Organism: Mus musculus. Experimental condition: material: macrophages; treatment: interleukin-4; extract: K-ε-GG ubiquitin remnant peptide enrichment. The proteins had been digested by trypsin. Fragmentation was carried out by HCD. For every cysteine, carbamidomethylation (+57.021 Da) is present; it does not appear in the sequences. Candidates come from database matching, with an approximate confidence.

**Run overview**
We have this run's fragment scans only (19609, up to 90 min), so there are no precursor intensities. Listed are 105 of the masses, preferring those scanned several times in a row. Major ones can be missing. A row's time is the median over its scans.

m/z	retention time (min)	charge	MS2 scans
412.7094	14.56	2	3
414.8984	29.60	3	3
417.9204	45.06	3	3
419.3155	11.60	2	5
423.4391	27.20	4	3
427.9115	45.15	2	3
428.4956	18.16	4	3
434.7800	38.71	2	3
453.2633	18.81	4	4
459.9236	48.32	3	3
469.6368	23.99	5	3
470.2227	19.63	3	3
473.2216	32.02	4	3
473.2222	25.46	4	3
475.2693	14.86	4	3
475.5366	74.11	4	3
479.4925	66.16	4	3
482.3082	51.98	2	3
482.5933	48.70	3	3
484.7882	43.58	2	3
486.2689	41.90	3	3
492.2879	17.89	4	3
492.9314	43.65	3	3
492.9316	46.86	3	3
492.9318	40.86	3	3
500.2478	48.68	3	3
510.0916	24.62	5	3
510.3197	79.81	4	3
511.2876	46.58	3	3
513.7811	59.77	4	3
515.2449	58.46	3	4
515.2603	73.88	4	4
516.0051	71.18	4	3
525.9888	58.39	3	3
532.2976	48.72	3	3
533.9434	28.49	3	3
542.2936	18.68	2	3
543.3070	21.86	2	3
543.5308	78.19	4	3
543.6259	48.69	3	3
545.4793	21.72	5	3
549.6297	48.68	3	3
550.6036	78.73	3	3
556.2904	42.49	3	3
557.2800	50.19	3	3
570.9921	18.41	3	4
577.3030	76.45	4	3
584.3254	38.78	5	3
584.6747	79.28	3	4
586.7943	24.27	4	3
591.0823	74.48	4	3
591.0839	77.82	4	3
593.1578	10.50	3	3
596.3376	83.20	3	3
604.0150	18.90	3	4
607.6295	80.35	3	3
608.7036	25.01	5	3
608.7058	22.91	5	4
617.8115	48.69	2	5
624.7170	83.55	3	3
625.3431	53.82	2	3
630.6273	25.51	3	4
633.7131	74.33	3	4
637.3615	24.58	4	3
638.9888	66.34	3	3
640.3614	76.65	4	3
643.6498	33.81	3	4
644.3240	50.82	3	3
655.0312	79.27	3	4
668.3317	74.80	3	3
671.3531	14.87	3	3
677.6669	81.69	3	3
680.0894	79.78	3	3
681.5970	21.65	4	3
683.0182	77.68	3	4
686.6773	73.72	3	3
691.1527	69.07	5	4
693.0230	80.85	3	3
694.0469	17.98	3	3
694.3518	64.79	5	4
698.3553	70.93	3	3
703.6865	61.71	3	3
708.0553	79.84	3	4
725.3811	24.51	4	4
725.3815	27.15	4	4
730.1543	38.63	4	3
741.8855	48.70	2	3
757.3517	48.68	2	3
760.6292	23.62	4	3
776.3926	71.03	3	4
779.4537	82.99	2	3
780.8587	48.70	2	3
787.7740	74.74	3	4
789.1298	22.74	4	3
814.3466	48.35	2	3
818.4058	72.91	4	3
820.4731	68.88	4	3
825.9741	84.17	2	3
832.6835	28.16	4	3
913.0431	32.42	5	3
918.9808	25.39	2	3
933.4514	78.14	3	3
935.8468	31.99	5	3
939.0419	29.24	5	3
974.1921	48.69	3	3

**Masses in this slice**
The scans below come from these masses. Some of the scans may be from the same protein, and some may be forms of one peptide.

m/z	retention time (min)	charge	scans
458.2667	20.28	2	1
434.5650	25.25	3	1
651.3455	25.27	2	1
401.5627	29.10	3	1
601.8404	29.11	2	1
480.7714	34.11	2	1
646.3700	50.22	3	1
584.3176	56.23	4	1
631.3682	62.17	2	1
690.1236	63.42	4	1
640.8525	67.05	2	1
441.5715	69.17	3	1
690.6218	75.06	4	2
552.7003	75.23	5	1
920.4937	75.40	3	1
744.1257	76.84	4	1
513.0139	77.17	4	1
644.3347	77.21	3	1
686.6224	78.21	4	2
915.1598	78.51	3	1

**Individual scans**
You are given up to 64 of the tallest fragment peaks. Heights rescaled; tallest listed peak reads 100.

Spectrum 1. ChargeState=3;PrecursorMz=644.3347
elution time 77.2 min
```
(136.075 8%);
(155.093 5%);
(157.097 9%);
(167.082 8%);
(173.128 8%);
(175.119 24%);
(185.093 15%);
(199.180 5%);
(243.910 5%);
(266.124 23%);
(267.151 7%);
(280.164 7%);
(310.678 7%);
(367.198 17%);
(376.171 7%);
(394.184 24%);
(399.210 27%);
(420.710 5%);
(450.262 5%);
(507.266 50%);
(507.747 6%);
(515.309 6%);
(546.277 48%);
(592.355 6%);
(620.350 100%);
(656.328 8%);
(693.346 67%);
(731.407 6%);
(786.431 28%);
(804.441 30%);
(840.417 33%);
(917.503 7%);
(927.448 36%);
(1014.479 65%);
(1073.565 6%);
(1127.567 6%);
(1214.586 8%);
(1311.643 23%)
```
ID: HQQLLPSLSSFFFSHR, probability 99%
Source protein: Phosphatidylinositol 3,4,5-trisphosphate 3-phosphatase and dual-specificity protein phosphatase PTEN (Pten, A0A024QYR9)
Peak assignments: 620.350 -> b5; 693.346 -> y5; 1014.479 -> y8; 507.266 -> b4; 546.277 -> y4; 927.448 -> y7; 840.417 -> y6; 804.441 -> b7; 786.431 -> b7-H2O; 399.210 -> y3; 394.184 -> b3; 175.119 -> y1; 1311.643 -> y11; 266.124 -> b2; 185.093 -> PS internal; 157.097 -> PS-CO internal; 1214.586 -> y10; 656.328 -> y11^2; 167.082 -> PS-H2O internal; 376.171 -> b3-H2O; 310.678 -> b5^2; 507.747 -> y8^2; 592.355 -> a5; 1073.565 -> b10-H2O; 1127.567 -> y9; 450.262 -> b8-H2O^2; 420.710 -> y6^2

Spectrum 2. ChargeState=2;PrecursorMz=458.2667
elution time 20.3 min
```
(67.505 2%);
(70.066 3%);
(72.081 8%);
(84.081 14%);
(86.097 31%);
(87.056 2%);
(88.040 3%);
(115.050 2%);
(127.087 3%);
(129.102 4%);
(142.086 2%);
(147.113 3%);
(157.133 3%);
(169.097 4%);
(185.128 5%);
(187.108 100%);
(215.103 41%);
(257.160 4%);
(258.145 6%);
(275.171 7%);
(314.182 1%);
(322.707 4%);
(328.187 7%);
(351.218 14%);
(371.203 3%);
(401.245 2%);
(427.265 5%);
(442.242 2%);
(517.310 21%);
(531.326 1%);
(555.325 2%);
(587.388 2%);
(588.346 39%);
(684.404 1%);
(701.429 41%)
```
ID: DVLAK[GG]QK, probability 99%
Source protein: Coagulation factor XIII A chain (F13a1, Q8BH61)
Peak assignments: 187.108 -> a2; 215.103 -> b2; 701.429 -> y5; 588.346 -> y4; 86.097 -> L/I immonium; 517.310 -> y3; 84.081 -> K-NH3 immonium; 351.218 -> y5^2; 72.081 -> V immonium; 328.187 -> b3; 275.171 -> y2; 258.145 -> y2-NH3; 427.265 -> LAK[GG] internal; 185.128 -> LA internal; 257.160 -> y2-H2O; 129.102 -> y1-H2O; 147.113 -> y1; 88.040 -> a1; 371.203 -> K[GG]Q internal; 157.133 -> LA-CO internal; 442.242 -> AK[GG]Q internal; 555.325 -> LAK[GG]Q internal; 684.404 -> y5-NH3; 314.182 -> AK[GG] internal

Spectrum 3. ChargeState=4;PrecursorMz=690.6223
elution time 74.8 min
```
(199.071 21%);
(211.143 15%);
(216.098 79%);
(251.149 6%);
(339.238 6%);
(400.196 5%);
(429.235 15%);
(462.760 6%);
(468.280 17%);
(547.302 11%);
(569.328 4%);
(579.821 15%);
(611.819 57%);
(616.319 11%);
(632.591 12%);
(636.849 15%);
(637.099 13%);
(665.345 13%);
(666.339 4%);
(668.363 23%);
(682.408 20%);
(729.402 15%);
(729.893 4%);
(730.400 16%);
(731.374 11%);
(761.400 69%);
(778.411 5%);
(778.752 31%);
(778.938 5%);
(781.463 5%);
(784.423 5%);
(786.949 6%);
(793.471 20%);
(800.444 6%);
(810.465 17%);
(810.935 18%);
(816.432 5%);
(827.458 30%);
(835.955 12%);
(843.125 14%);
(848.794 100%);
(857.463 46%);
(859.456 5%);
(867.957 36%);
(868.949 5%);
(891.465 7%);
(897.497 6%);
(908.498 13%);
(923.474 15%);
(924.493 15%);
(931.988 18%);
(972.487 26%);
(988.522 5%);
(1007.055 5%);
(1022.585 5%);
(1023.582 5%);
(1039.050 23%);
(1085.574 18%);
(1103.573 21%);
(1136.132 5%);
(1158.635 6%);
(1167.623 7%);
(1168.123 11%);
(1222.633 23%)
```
ID: TNPLKETLQNVWIHLDGPGVM[Oxidation]RPK, probability 95%
Source protein: Coagulation factor XIII A chain (F13a1, Q8BH61)
Peak assignments: 848.794 -> y22^3; 216.098 -> b2; 761.400 -> y13^2; 611.819 -> y11^2; 857.463 -> y8; 867.957 -> y15^2; 778.752 -> y20^3; 972.487 -> y9; 668.363 -> y12^2; 1222.633 -> y11; 1039.050 -> y18^2; 199.071 -> b2-NH3; 1103.573 -> y19^2; 793.471 -> y8-CH4SO; 682.408 -> PLKETL internal; 931.988 -> y16^2; 810.935 -> y14^2; 1085.574 -> y10; 468.280 -> PLKE internal; 729.402 -> y13-CH4SO^2; 579.821 -> y11-CH4SO^2; 923.474 -> y16-NH3^2; 429.235 -> y8^2; 211.143 -> PL internal; 636.849 -> y22^4; 908.498 -> y9-CH4SO; 637.099 -> y22^4 isotope; 835.955 -> y15-CH4SO^2; 547.302 -> y4; 1168.123 -> y20^2 isotope; 1167.623 -> y20^2; 251.149 -> IH internal; 1158.635 -> y11-CH4SO; 339.238 -> PLK internal; 800.444 -> y7; 897.497 -> b8; 400.196 -> NVW internal; 778.938 -> y14-CH4SO^2; 1007.055 -> y18-CH4SO^2; 816.432 -> y21^3; 988.522 -> y17^2; 784.423 -> b7; 666.339 -> b6-NH3; 569.328 -> PLKET internal

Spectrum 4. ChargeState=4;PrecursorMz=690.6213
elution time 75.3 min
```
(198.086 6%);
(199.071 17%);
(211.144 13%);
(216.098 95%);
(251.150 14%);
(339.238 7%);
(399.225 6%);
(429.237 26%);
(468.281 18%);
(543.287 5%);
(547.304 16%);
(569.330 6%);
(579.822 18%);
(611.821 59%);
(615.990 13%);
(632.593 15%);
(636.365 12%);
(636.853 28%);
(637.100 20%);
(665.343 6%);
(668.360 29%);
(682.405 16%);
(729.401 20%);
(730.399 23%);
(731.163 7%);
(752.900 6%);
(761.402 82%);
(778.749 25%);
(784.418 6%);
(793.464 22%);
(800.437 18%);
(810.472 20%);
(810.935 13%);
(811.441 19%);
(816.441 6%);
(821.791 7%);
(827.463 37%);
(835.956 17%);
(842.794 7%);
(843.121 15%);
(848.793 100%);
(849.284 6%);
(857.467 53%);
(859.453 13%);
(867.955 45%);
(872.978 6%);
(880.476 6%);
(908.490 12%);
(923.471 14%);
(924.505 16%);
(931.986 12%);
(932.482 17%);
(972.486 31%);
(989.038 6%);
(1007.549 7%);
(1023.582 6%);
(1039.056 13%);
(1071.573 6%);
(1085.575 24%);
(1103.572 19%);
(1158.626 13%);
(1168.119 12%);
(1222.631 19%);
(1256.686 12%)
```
The same precursor as scan 3 and at about the same time. Recurring here: that scan's y14^2, y15^2, y16^2, y18^2, y19^2, y20^3, y21^3 and y22^3.
ID: TNPLKETLQNVWIHLDGPGVM[Oxidation]RPK, probability 90%
Source protein: Coagulation factor XIII A chain (F13a1, Q8BH61)
Peak assignments: 848.793 -> y22^3; 216.098 -> b2; 761.402 -> y13^2; 611.821 -> y11^2; 857.467 -> y8; 867.955 -> y15^2; 972.486 -> y9; 668.360 -> y12^2; 429.237 -> y8^2; 778.749 -> y20^3; 1085.575 -> y10; 793.464 -> y8-CH4SO; 729.401 -> y13-CH4SO^2; 1103.572 -> y19^2; 1222.631 -> y11; 811.441 -> y14^2 isotope; 800.437 -> y7; 468.281 -> PLKE internal; 579.822 -> y11-CH4SO^2; 835.956 -> y15-CH4SO^2; 932.482 -> y16^2 isotope; 199.071 -> b2-NH3; 547.304 -> y4; 251.150 -> IH internal; 923.471 -> y16-NH3^2; 1158.626 -> y20-H2O^2; 211.144 -> PL internal; 810.935 -> y14^2; 1039.056 -> y18^2; 931.986 -> y16^2; 908.490 -> y9-CH4SO; 636.365 -> y12-CH4SO^2; 339.238 -> PLK internal; 1007.549 -> b9-H2O; 784.418 -> b7; 1071.573 -> y19-CH4SO^2; 816.441 -> y21^3; 569.330 -> PLKET internal; 198.086 -> b2-H2O; 880.476 -> b8-NH3; 543.287 -> y10^2

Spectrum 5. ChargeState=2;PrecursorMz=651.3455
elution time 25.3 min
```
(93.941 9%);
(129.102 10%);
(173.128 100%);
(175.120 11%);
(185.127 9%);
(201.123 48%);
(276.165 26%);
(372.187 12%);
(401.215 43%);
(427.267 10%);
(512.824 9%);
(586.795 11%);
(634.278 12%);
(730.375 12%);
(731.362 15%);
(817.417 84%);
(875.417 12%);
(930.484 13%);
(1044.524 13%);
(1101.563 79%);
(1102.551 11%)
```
ID: TVGNLSSK[GG]PER, probability 99%
Source protein: Phosphatidylinositol 4-phosphate 5-kinase type-1 gamma (Pip5k1c, O70161)
Peak assignments: 173.128 -> a2; 817.417 -> y6; 1101.563 -> y9; 201.123 -> b2; 401.215 -> y3; 730.375 -> y5; 372.187 -> b4; 175.120 -> y1

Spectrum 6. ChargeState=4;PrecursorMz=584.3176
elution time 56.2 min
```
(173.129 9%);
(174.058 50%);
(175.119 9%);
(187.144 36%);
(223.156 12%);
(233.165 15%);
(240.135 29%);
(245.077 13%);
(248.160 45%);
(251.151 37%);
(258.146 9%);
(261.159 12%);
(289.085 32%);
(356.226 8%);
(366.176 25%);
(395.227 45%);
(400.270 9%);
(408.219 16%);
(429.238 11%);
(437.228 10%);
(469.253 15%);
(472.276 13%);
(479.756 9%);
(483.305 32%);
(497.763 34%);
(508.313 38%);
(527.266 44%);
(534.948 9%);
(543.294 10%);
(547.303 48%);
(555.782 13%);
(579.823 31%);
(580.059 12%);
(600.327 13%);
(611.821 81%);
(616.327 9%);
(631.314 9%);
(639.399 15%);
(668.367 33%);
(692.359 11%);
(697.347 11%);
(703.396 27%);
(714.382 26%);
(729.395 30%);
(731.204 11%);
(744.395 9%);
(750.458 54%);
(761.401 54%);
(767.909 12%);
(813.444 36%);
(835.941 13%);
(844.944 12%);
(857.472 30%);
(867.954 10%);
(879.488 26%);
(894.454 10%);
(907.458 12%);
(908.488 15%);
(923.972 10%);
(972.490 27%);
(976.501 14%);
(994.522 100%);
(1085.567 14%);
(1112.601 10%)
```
Relative to scan 4, this peptide measures about 425.21 Da lighter. Recurring here: scan 4's y8^2, y9, y10, y10^2, y11^2, y12^2, y13^2 and y15^2.
ID: KETLQNVWIHLDGPGVM[Oxidation]RPK, probability 98%
Source protein: Coagulation factor XIII A chain (F13a1, Q8BH61)
Peak assignments: 611.821 -> y11^2; 761.401 -> y13^2; 547.303 -> y4; 251.151 -> IH internal; 813.444 -> b7; 668.367 -> y12^2; 483.305 -> y4-CH4SO; 579.823 -> precursor-H2O^4; 857.472 -> y8; 240.135 -> b2-H2O; 972.490 -> y9; 703.396 -> y6; 714.382 -> b6; 366.176 -> HLD internal; 408.219 -> y11^3; 639.399 -> y6-CH4SO; 1085.567 -> y10; 835.941 -> b15-H2O^2; 600.327 -> b5; 472.276 -> b4; 223.156 -> IH-CO internal; 767.909 -> b13^2; 580.059 -> precursor-NH3^4; 844.944 -> b15^2; 697.347 -> b6-NH3; 429.238 -> y8^2; 437.228 -> WIH internal; 543.294 -> y10^2; 867.954 -> y15^2; 1112.601 -> b9; 616.327 -> b10-H2O^2; 258.146 -> b2; 400.270 -> y3

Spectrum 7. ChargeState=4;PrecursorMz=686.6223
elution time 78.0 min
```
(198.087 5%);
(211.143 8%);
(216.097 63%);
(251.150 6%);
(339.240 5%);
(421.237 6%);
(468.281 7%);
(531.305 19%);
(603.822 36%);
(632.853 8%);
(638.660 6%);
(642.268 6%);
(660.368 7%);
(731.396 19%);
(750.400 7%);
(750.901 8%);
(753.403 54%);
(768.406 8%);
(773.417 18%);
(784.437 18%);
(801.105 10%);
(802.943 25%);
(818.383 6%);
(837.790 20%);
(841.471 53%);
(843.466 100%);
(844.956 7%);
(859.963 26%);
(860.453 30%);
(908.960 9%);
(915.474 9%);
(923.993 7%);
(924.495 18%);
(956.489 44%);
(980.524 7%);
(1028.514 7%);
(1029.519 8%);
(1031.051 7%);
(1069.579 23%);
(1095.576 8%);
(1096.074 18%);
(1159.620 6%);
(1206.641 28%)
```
Against scan 4, this peptide measures about 16.00 Da lighter. Shared peaks include scan 4's b2. Moved by the same mass, divided by the ion's charge: that scan's y4 to 531.305, y7 to 784.437, y8 to 841.471, y8^2 to 421.237, y9 to 956.489.
ID: TNPLKETLQNVWIHLDGPGVMRPK, probability 99%
Source protein: Coagulation factor XIII A chain (F13a1, Q8BH61)
Peak assignments: 843.466 -> y22^3; 216.097 -> b2; 753.403 -> y13^2; 841.471 -> y8; 956.489 -> y9; 603.822 -> y11^2; 1206.641 -> y11; 859.963 -> y15^2; 802.943 -> y14^2; 1069.579 -> y10; 531.305 -> y4; 773.417 -> y20^3; 1096.074 -> y19^2 isotope; 784.437 -> y7; 915.474 -> y16-NH3^2; 1095.576 -> y19^2; 211.143 -> PL internal; 632.853 -> y22^4; 468.281 -> PLKE internal; 923.993 -> y16^2; 1031.051 -> y18^2; 660.368 -> y12^2; 980.524 -> b17^2; 1159.620 -> y20^2; 251.150 -> IH internal; 421.237 -> y8^2; 339.240 -> PLK internal; 198.087 -> b2-H2O

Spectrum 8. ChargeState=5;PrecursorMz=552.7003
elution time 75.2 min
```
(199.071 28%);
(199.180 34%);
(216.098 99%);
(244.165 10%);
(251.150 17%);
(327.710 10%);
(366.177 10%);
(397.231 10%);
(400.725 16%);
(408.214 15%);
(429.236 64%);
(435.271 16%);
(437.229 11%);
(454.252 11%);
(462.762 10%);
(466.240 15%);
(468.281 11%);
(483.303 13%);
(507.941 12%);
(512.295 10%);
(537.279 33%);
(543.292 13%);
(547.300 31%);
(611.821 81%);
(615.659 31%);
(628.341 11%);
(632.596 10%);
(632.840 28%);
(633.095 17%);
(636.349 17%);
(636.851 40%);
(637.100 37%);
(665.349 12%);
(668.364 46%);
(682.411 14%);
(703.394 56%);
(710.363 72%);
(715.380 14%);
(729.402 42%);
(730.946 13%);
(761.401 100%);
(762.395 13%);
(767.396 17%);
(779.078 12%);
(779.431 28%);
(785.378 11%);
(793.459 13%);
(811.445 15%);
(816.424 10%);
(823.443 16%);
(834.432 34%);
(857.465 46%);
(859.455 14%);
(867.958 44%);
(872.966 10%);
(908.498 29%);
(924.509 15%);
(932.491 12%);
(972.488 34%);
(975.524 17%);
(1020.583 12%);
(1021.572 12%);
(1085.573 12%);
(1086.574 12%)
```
The same neutral mass as scan 3, at another charge and at about the same time. Recurring here: that scan's y8, y8^2, y9, y10, y11^2, y12^2, y13^2 and y15^2.
ID: TNPLKETLQNVWIHLDGPGVM[Oxidation]RPK, probability 98%
Source protein: Coagulation factor XIII A chain (F13a1, Q8BH61)
Peak assignments: 761.401 -> y13^2; 216.098 -> b2; 611.821 -> y11^2; 429.236 -> y8^2; 703.394 -> y6; 857.465 -> y8; 668.364 -> y12^2; 867.958 -> y15^2; 729.402 -> y13-CH4SO^2; 972.488 -> y9; 547.300 -> y4; 908.498 -> y9-CH4SO; 199.071 -> b2-NH3; 251.150 -> IH internal; 767.396 -> b7-NH3; 400.725 -> y7^2; 408.214 -> y11^3; 682.411 -> PLKETL internal; 483.303 -> y4-CH4SO; 543.292 -> y10^2; 1086.574 -> y10 isotope; 1085.573 -> y10; 1021.572 -> y10-CH4SO; 507.941 -> y13^3; 437.229 -> WIH internal; 468.281 -> PLKE internal; 366.177 -> HLD internal; 244.165 -> y2

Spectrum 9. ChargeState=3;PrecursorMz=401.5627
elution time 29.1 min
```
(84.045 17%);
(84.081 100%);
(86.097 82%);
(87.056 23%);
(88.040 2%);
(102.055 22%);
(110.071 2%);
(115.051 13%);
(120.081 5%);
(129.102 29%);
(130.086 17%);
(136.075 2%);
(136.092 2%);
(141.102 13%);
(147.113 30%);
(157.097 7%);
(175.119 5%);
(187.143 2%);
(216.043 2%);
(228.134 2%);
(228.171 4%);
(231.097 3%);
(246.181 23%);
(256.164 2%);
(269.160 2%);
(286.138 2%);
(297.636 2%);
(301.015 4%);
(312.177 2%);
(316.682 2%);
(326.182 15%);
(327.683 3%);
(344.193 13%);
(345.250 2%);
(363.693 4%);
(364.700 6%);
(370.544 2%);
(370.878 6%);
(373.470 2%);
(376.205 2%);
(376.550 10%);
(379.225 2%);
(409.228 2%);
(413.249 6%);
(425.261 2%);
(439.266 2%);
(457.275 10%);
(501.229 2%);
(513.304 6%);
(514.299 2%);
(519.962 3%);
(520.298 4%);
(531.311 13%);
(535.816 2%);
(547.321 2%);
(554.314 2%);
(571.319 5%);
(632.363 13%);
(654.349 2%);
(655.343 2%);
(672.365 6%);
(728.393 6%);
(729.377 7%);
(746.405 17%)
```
ID: K[GG]TLNTEGVVK, probability 99%
Source protein: Coagulation factor XIII A chain (F13a1, Q8BH61)
Peak assignments: 84.081 -> K-NH3 immonium; 86.097 -> L/I immonium; 147.113 -> y1; 129.102 -> y1-H2O; 87.056 -> N immonium; 246.181 -> y2; 102.055 -> E immonium; 746.405 -> y7; 130.086 -> y1-NH3; 84.045 -> E-H2O immonium; 326.182 -> b2-H2O; 531.311 -> y5; 632.363 -> y6; 344.193 -> b2; 457.275 -> b3; 157.097 -> GV internal; 729.377 -> y7-NH3; 672.365 -> b5; 728.393 -> y7-H2O; 364.700 -> y7-H2O^2; 513.304 -> y5-H2O; 571.319 -> b4; 228.171 -> y2-H2O; 231.097 -> TE internal; 327.683 -> b5-H2O^2; 655.343 -> b5-NH3; 256.164 -> GVV internal; 439.266 -> b3-H2O; 654.349 -> b5-H2O; 286.138 -> EGV internal; 228.134 -> LN internal; 345.250 -> y3; 316.682 -> y6^2

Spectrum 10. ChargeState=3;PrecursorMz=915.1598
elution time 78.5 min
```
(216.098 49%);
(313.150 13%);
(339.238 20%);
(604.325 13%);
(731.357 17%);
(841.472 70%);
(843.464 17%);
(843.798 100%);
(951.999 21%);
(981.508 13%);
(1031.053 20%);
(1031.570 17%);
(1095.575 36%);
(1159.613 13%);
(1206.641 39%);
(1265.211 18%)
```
Same neutral mass as scan 7, in a different charge state. Shared peaks include scan 7's b2, y8, y11, y18^2, y19^2, y20^2 and y22^3.
ID: TNPLKETLQNVWIHLDGPGVMRPK, probability 90%
Source protein: Coagulation factor XIII A chain (F13a1, Q8BH61)
Peak assignments: 841.472 -> y8; 216.098 -> b2; 1206.641 -> y11; 1095.575 -> y19^2; 951.999 -> b16^2; 339.238 -> PLK internal; 1031.053 -> y18^2; 843.464 -> y22^3; 313.150 -> b3; 1159.613 -> y20^2

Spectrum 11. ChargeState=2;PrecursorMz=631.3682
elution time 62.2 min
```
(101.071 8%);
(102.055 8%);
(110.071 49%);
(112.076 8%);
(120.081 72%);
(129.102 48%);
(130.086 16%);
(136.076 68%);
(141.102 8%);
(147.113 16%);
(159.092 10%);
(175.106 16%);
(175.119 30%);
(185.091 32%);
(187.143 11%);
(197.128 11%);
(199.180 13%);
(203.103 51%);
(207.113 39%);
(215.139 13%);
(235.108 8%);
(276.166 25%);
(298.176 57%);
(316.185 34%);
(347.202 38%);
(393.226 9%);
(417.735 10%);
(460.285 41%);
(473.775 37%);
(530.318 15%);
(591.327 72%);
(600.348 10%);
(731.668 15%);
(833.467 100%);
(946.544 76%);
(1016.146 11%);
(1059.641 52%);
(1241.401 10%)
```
ID: TTLLK[GG]MLATR, probability 99%
Source protein: ATP-binding cassette sub-family F member 3 (Abcf3, Q8K268)
Peak assignments: 833.467 -> y6; 946.544 -> y7; 591.327 -> y5; 298.176 -> b3-H2O; 1059.641 -> y8; 203.103 -> b2; 460.285 -> y4; 347.202 -> y3; 473.775 -> y7^2; 316.185 -> b3; 185.091 -> b2-H2O; 175.119 -> y1; 276.166 -> y2; 175.106 -> a2; 530.318 -> y8^2; 215.139 -> TL internal; 187.143 -> TL-CO internal; 197.128 -> TL-H2O internal; 600.348 -> LLK[GG]M internal

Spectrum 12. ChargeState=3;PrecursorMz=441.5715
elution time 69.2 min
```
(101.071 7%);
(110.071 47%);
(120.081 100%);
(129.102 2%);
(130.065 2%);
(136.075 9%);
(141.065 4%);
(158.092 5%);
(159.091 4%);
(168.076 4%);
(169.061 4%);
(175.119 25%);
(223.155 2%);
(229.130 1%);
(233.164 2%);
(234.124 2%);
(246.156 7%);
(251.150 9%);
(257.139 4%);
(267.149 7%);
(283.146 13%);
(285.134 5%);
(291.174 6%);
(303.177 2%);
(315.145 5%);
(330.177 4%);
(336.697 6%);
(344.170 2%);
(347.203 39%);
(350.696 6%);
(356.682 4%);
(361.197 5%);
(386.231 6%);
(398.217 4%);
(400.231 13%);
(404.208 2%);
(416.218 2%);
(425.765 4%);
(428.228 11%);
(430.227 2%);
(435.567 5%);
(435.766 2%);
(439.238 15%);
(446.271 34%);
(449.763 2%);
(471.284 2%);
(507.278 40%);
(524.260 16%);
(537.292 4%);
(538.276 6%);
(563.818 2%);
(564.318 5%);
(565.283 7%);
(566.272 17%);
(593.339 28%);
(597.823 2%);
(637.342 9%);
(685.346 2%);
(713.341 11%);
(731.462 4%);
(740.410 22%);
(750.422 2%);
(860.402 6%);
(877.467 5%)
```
ID: QGFLHFFVTAR, probability 99%
Source protein: Coagulation factor XIII A chain (F13a1, Q8BH61)
Peak assignments: 120.081 -> F immonium; 110.071 -> H immonium; 347.203 -> y3; 446.271 -> y4; 593.339 -> y5; 175.119 -> y1; 740.410 -> y6; 566.272 -> b5-NH3; 439.238 -> y7^2; 283.146 -> b5-H2O^2; 713.341 -> b6-NH3; 428.228 -> b4-H2O; 251.150 -> LH internal; 565.283 -> b5-H2O; 246.156 -> y2; 101.071 -> a1; 860.402 -> b7-NH3; 158.092 -> a2; 435.567 -> precursor-H2O^3; 315.145 -> b3-H2O; 285.134 -> HF internal; 877.467 -> y7; 398.217 -> FLH internal; 330.177 -> y3-NH3; 356.682 -> b6-H2O^2; 168.076 -> b2-H2O; 169.061 -> b2-NH3; 257.139 -> HF-CO internal; 223.155 -> LH-CO internal; 597.823 -> y10^2; 229.130 -> y2-NH3

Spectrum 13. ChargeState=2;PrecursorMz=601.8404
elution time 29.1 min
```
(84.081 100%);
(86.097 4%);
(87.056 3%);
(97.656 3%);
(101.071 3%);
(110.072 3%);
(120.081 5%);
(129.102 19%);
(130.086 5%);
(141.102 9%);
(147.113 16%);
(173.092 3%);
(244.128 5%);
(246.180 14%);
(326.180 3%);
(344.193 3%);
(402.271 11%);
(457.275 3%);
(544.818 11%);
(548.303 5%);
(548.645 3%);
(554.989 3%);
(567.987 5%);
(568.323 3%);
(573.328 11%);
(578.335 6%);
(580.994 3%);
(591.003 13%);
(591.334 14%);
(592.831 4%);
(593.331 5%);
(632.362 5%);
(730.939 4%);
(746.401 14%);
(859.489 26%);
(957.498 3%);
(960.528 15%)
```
Same neutral mass as scan 9, at another charge and at about the same time. Shared peaks include that scan's b2, b3, y1, y2, y6 and y7.
ID: K[GG]TLNTEGVVK, probability 99%
Source protein: Coagulation factor XIII A chain (F13a1, Q8BH61)
Peak assignments: 84.081 -> K-NH3 immonium; 859.489 -> y8; 129.102 -> y1-H2O; 147.113 -> y1; 960.528 -> y9; 746.401 -> y7; 246.180 -> y2; 402.271 -> y4; 130.086 -> y1-NH3; 593.331 -> precursor-NH3^2; 632.362 -> y6; 86.097 -> L/I immonium; 592.831 -> precursor-H2O^2; 957.498 -> b8; 344.193 -> b2; 457.275 -> b3; 326.180 -> b2-H2O; 87.056 -> N immonium

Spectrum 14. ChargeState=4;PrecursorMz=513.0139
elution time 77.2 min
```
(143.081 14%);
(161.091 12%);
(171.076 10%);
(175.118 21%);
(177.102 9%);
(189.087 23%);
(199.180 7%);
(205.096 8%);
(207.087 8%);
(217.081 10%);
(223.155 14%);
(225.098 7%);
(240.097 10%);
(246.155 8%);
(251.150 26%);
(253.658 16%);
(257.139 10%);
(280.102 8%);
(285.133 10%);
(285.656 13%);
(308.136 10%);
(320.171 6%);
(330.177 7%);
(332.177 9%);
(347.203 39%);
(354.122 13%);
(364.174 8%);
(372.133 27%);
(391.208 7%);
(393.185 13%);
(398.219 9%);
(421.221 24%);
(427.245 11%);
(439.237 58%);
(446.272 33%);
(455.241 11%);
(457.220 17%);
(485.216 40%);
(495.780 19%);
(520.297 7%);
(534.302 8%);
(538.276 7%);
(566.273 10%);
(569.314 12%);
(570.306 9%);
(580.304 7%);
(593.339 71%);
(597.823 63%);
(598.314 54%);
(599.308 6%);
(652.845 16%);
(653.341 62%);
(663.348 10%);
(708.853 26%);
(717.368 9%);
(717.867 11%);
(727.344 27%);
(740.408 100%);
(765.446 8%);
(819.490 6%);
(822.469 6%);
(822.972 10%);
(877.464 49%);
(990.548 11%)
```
Relative to scan 12, this peptide measures about 726.33 Da heavier. Recurring here: that scan's y2, y3, y4, y5, y6, y7, y7^2 and y10^2.
ID: M[Oxidation]SHLLEQGFLHFFVTAR, probability 99%
Source protein: Coagulation factor XIII A chain (F13a1, Q8BH61)
Peak assignments: 740.408 -> y6; 593.339 -> y5; 597.823 -> y10^2; 653.341 -> y11-NH3^2; 439.237 -> y7^2; 877.464 -> y7; 485.216 -> b4; 347.203 -> y3; 446.272 -> y4; 372.133 -> b3; 727.344 -> b6; 251.150 -> HL internal; 421.221 -> b4-CH4SO; 175.118 -> y1; 495.780 -> y8^2; 457.220 -> a4; 652.845 -> y11-H2O^2; 223.155 -> HL-CO internal; 354.122 -> b3-H2O; 569.314 -> y9^2; 455.241 -> GFLH internal; 990.548 -> y8; 717.867 -> y12-NH3^2; 285.133 -> HF internal; 308.136 -> b3-CH4SO; 257.139 -> HF-CO internal; 663.348 -> b6-CH4SO; 171.076 -> b2-CH4SO; 717.368 -> y12-H2O^2; 398.219 -> FLH internal; 177.102 -> GF-CO internal; 364.174 -> b6^2; 205.096 -> GF internal; 246.155 -> y2; 534.302 -> b5-CH4SO; 207.087 -> SH-H2O internal; 330.177 -> y3-NH3; 225.098 -> SH internal

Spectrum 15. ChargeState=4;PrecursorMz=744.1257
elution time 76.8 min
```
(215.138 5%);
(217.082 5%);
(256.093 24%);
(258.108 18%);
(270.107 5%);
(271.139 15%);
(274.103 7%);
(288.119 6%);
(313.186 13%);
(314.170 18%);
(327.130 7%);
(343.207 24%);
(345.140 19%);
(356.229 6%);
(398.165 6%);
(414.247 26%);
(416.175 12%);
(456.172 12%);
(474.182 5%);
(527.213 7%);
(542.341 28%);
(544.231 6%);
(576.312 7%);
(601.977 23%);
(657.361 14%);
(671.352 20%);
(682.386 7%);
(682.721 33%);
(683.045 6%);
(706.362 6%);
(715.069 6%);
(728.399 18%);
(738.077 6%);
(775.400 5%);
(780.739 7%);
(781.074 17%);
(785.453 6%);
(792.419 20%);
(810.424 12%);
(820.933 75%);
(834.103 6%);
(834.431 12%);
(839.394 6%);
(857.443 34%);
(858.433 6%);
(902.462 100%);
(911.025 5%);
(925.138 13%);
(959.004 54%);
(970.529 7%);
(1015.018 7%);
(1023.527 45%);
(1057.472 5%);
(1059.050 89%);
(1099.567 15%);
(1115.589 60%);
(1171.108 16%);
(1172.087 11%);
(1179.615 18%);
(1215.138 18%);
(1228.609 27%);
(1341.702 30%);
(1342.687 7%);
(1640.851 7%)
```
ID: AEGSEAAQLAEIYGK[GG]LEEIEADKAPAR, probability 99%
Source protein: ATP-binding cassette sub-family F member 3 (Abcf3, Q8K268)
Peak assignments: 902.462 -> y15^2; 1059.050 -> y18^2; 820.933 -> y14^2; 1115.589 -> y19^2; 959.004 -> y16^2; 1023.527 -> y17^2; 857.443 -> y8; 1341.702 -> y12; 542.341 -> y5; 1228.609 -> y11; 414.247 -> y4; 343.207 -> y3; 256.093 -> EGS-H2O internal; 601.977 -> y15^3; 792.419 -> y13^2; 671.352 -> y12^2; 345.140 -> b4; 314.170 -> LAE internal; 728.399 -> y7; 1215.138 -> y21^2; 258.108 -> b3; 1179.615 -> y20^2; 1171.108 -> y20-NH3^2; 271.139 -> AAQ internal; 1099.567 -> y10; 657.361 -> y6; 925.138 -> y25^3; 313.186 -> AQL internal; 810.424 -> y21^3; 834.431 -> y22^3 isotope; 456.172 -> b5-H2O; 274.103 -> EGS internal; 1015.018 -> y17-NH3^2; 527.213 -> b6-H2O; 576.312 -> IYGK[GG] internal; 327.130 -> b4-H2O; 1640.851 -> y14; 970.529 -> y9; 706.362 -> y18^3; 839.394 -> b9-H2O; 288.119 -> SEA internal; 834.103 -> y22^3; 356.229 -> K[GG]L internal; 474.182 -> b5; 270.107 -> SEA-H2O internal; 1057.472 -> b11; 217.082 -> SE internal

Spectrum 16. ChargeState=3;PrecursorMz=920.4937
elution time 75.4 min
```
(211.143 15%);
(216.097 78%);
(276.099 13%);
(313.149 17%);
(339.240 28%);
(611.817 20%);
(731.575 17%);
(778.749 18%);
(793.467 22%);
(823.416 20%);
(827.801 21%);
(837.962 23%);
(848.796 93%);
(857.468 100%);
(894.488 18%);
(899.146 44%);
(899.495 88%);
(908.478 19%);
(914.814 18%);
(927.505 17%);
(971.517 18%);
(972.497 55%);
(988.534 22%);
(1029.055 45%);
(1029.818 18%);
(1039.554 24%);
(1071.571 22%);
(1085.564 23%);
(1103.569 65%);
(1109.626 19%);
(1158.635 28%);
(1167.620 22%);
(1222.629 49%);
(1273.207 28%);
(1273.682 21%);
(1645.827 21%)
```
Same neutral mass as scan 3, at another charge. The peaks in common include scan 3's y9, y10, y11, y11^2, y17^2, y19^2, y20^2 and y22^3.
ID: TNPLKETLQNVWIHLDGPGVM[Oxidation]RPK, probability 75%; alternatively TNPLKETLQNVWIHLDGP[Oxidation]GVMRPK, probability 15%
Too few site-determining ions to place the modification firmly.
Source protein: Coagulation factor XIII A chain (F13a1, Q8BH61)
Peak assignments (best match): 857.468 -> y8; 848.796 -> y22^3; 216.097 -> b2; 1103.569 -> y19^2; 972.497 -> y9; 1222.629 -> y11; 1029.055 -> b18^2; 339.240 -> PLK internal; 1158.635 -> y20-H2O^2; 837.962 -> b14^2; 1085.564 -> y10; 988.534 -> y17^2; 1167.620 -> y20^2; 793.467 -> y8-CH4SO; 1071.571 -> y19-CH4SO^2; 611.817 -> y11^2; 971.517 -> b17-H2O^2; 894.488 -> b15^2; 914.814 -> precursor-NH3^3; 313.149 -> b3; 211.143 -> PL internal

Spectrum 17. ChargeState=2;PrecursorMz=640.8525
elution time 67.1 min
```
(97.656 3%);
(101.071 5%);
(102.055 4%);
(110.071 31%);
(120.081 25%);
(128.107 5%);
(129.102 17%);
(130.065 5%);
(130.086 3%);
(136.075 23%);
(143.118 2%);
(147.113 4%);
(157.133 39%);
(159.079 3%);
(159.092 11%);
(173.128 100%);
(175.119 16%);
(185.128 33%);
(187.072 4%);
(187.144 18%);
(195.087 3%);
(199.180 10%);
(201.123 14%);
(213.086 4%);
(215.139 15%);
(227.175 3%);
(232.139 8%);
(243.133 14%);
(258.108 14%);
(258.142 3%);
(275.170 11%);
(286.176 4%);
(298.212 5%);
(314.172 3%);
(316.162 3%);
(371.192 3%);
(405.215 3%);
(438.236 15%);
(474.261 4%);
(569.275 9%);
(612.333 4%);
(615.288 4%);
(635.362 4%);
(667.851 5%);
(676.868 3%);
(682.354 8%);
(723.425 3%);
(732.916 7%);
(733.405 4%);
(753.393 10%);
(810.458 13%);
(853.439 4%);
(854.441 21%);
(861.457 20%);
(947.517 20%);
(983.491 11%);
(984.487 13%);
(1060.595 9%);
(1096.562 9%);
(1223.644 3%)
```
ID: LALETALMYGAK, probability 99%
Source protein: Coagulation factor XIII A chain (F13a1, Q8BH61)
Peak assignments: 157.133 -> a2; 185.128 -> b2; 136.075 -> Y immonium; 854.441 -> y8; 129.102 -> y1-H2O; 438.236 -> y4; 201.123 -> y2-NH3; 984.487 -> y9 isotope; 983.491 -> y9; 275.170 -> y3; 753.393 -> y7; 569.275 -> y5; 1096.562 -> y10; 682.354 -> y6; 298.212 -> b3; 286.176 -> TAL internal; 147.113 -> y1; 102.055 -> E immonium; 258.142 -> y3-NH3; 130.086 -> y1-NH3; 314.172 -> ALE internal

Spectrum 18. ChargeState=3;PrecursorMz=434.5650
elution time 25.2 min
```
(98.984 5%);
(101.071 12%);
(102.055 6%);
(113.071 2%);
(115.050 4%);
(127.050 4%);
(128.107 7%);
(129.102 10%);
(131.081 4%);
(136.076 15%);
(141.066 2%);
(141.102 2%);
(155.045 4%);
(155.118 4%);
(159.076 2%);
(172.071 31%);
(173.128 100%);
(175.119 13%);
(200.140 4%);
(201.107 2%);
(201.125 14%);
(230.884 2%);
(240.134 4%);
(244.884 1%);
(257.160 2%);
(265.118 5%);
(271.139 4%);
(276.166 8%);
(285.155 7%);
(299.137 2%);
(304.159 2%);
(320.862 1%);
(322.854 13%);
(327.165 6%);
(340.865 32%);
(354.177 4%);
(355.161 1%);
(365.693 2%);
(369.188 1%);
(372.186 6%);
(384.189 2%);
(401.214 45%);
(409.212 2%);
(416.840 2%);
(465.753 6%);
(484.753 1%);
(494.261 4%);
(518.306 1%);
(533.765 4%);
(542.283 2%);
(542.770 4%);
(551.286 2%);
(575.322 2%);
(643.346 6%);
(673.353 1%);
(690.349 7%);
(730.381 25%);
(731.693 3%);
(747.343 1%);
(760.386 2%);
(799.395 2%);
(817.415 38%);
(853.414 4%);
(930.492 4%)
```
The same neutral mass as scan 5, in a different charge state and at about the same time. The peaks in common include that scan's b2, b4, y1, y3, y5 and y6.
ID: TVGNLSSK[GG]PER, probability 99%
Source protein: Phosphatidylinositol 4-phosphate 5-kinase type-1 gamma (Pip5k1c, O70161)
Peak assignments: 173.128 -> a2; 401.214 -> y3; 817.415 -> y6; 172.071 -> GN internal; 730.381 -> y5; 201.125 -> b2; 175.119 -> y1; 285.155 -> GNL internal; 465.753 -> y7^2; 102.055 -> E immonium; 643.346 -> y4; 372.186 -> b4; 930.492 -> y7; 240.134 -> b3-H2O; 271.139 -> VGN internal; 542.770 -> y9-NH3^2; 354.177 -> b4-H2O; 551.286 -> y9^2; 365.693 -> y5^2; 799.395 -> y6-H2O; 409.212 -> y6^2; 384.189 -> y3-NH3; 201.107 -> y3^2; 304.159 -> y2; 542.283 -> y9-H2O^2; 355.161 -> b4-NH3

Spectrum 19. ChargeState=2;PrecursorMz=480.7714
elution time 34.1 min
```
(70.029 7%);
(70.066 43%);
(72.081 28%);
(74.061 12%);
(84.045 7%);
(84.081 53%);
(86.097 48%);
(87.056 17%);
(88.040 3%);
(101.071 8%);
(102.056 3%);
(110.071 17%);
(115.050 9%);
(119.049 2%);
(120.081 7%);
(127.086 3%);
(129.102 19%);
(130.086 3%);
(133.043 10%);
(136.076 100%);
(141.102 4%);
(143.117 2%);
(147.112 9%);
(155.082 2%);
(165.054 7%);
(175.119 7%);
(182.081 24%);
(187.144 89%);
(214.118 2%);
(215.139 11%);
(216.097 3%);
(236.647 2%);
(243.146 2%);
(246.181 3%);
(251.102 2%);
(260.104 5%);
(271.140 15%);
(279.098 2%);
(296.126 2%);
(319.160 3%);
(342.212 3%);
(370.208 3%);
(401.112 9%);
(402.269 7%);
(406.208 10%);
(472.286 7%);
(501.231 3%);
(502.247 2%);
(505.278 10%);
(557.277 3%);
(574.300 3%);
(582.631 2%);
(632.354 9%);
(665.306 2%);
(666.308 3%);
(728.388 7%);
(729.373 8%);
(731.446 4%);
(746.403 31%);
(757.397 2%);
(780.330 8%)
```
Compared with scan 13, this peptide measures about 242.14 Da lighter. Shared peaks include scan 13's y1, y2, y4, y6 and y7. Moved by the same mass: that scan's b3 to 215.139 (b2 here).
ID: TLNTEGVVK, probability 98%
Source protein: Coagulation factor XIII A chain (F13a1, Q8BH61)
Peak assignments: 187.144 -> a2; 84.081 -> K-NH3 immonium; 86.097 -> L/I immonium; 746.403 -> y7; 72.081 -> V immonium; 129.102 -> y1-H2O; 87.056 -> N immonium; 74.061 -> a1; 215.139 -> b2; 147.112 -> y1; 632.354 -> y6; 729.373 -> y7-NH3; 84.045 -> E-H2O immonium; 728.388 -> y7-H2O; 402.269 -> y4; 102.056 -> E immonium; 246.181 -> y2; 130.086 -> y1-NH3

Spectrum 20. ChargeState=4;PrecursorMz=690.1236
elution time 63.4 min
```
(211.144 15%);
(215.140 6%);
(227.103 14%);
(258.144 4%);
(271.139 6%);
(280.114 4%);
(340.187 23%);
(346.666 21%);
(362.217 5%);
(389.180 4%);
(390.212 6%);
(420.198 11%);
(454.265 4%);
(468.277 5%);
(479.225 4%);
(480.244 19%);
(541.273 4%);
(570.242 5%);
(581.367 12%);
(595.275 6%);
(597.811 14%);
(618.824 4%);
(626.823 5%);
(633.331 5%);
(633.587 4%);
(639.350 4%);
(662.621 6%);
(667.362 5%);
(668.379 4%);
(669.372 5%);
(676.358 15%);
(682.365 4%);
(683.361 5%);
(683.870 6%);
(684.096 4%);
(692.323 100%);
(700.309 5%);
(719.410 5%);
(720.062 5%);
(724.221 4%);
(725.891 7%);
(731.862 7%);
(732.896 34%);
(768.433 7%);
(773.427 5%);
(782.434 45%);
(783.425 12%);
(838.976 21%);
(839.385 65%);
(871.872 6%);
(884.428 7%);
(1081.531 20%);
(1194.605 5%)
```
ID: LPELKPVDKESEVVLK[GG]FPDGFEK, probability 99%
Source protein: ATP-binding cassette sub-family F member 3 (Abcf3, Q8K268)
Peak assignments: 692.323 -> y6; 839.385 -> y7; 782.434 -> b14^2; 732.896 -> b13^2; 340.187 -> b3; 346.666 -> y6^2; 838.976 -> b15^2; 1081.531 -> y8; 480.244 -> y4; 211.144 -> b2; 227.103 -> PE internal; 597.811 -> y9^2; 581.367 -> b5; 420.198 -> y7^2; 390.212 -> K[GG]F internal; 595.275 -> y5; 683.361 -> b12^2; 1194.605 -> y9; 362.217 -> K[GG]F-CO internal; 773.427 -> b14-H2O^2; 258.144 -> y2-H2O; 541.273 -> y8^2

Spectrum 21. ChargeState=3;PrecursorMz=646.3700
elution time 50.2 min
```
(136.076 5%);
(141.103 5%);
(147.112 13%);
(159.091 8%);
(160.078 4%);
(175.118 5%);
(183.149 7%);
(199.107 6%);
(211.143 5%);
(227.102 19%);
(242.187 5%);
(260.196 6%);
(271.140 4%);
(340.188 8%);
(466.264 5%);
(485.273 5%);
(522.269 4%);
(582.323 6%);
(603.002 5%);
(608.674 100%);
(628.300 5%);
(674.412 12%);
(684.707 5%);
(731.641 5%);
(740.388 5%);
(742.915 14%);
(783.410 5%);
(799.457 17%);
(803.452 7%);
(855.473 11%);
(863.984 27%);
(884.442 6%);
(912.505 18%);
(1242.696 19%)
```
ID: LPELK[GG]PVDKESEVVLK, probability 95%
Source protein: ATP-binding cassette sub-family F member 3 (Abcf3, Q8K268)
Peak assignments: 608.674 -> y15^3; 863.984 -> y14^2; 1242.696 -> y11; 227.102 -> PE internal; 912.505 -> y15^2; 799.457 -> y13^2; 742.915 -> y12^2; 147.112 -> y1; 674.412 -> y6; 855.473 -> y14-NH3^2; 340.188 -> b3; 183.149 -> a2; 803.452 -> y7; 582.323 -> PELK[GG] internal; 199.107 -> PE-CO internal; 260.196 -> y2; 211.143 -> b2; 485.273 -> ELK[GG] internal; 242.187 -> y2-H2O; 740.388 -> b12^2

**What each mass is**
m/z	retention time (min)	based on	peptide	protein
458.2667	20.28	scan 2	DVLAK[GG]QK	F13a1
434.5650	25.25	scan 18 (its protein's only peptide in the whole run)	TVGNLSSK[GG]PER	Pip5k1c (rests on one peptide)
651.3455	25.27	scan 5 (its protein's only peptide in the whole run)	TVGNLSSK[GG]PER	Pip5k1c (rests on one peptide)
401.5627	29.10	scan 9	K[GG]TLNTEGVVK	F13a1
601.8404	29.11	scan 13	K[GG]TLNTEGVVK	F13a1
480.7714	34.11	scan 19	TLNTEGVVK	F13a1
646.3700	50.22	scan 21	LPELK[GG]PVDKESEVVLK	Abcf3
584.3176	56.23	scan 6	KETLQNVWIHLDGPGVM[Oxidation]RPK	F13a1
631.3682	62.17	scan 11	TTLLK[GG]MLATR	Abcf3
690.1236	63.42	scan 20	LPELKPVDKESEVVLK[GG]FPDGFEK	Abcf3
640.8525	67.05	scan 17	LALETALMYGAK	F13a1
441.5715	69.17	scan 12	QGFLHFFVTAR	F13a1
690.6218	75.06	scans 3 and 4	TNPLKETLQNVWIHLDGPGVM[Oxidation]RPK	F13a1
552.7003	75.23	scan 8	TNPLKETLQNVWIHLDGPGVM[Oxidation]RPK	F13a1
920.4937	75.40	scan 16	TNPLKETLQNVWIHLDGPGVM[Oxidation]RPK (site uncertain)	F13a1
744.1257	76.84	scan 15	AEGSEAAQLAEIYGK[GG]LEEIEADKAPAR	Abcf3
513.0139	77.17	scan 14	M[Oxidation]SHLLEQGFLHFFVTAR	F13a1
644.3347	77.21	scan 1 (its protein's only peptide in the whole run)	HQQLLPSLSSFFFSHR	Pten (rests on one peptide)
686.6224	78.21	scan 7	TNPLKETLQNVWIHLDGPGVMRPK	F13a1
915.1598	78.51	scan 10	TNPLKETLQNVWIHLDGPGVMRPK	F13a1

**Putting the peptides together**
- Scans 2, 3, 4, 6, 7, 8, 9, 10, 12, 13, 14, 16, 17 and 19: 8 peptides of Coagulation factor XIII A chain (F13a1, Q8BH61). These scans cover residues 493-514, 596-612, 618-624 and 654-677 of its 732 residues.
- Scans 11, 15, 20 and 21: 4 peptides of ATP-binding cassette sub-family F member 3 (Abcf3, Q8K268). These scans cover residues 217-226, 280-306 and 464-486 of its 709 residues.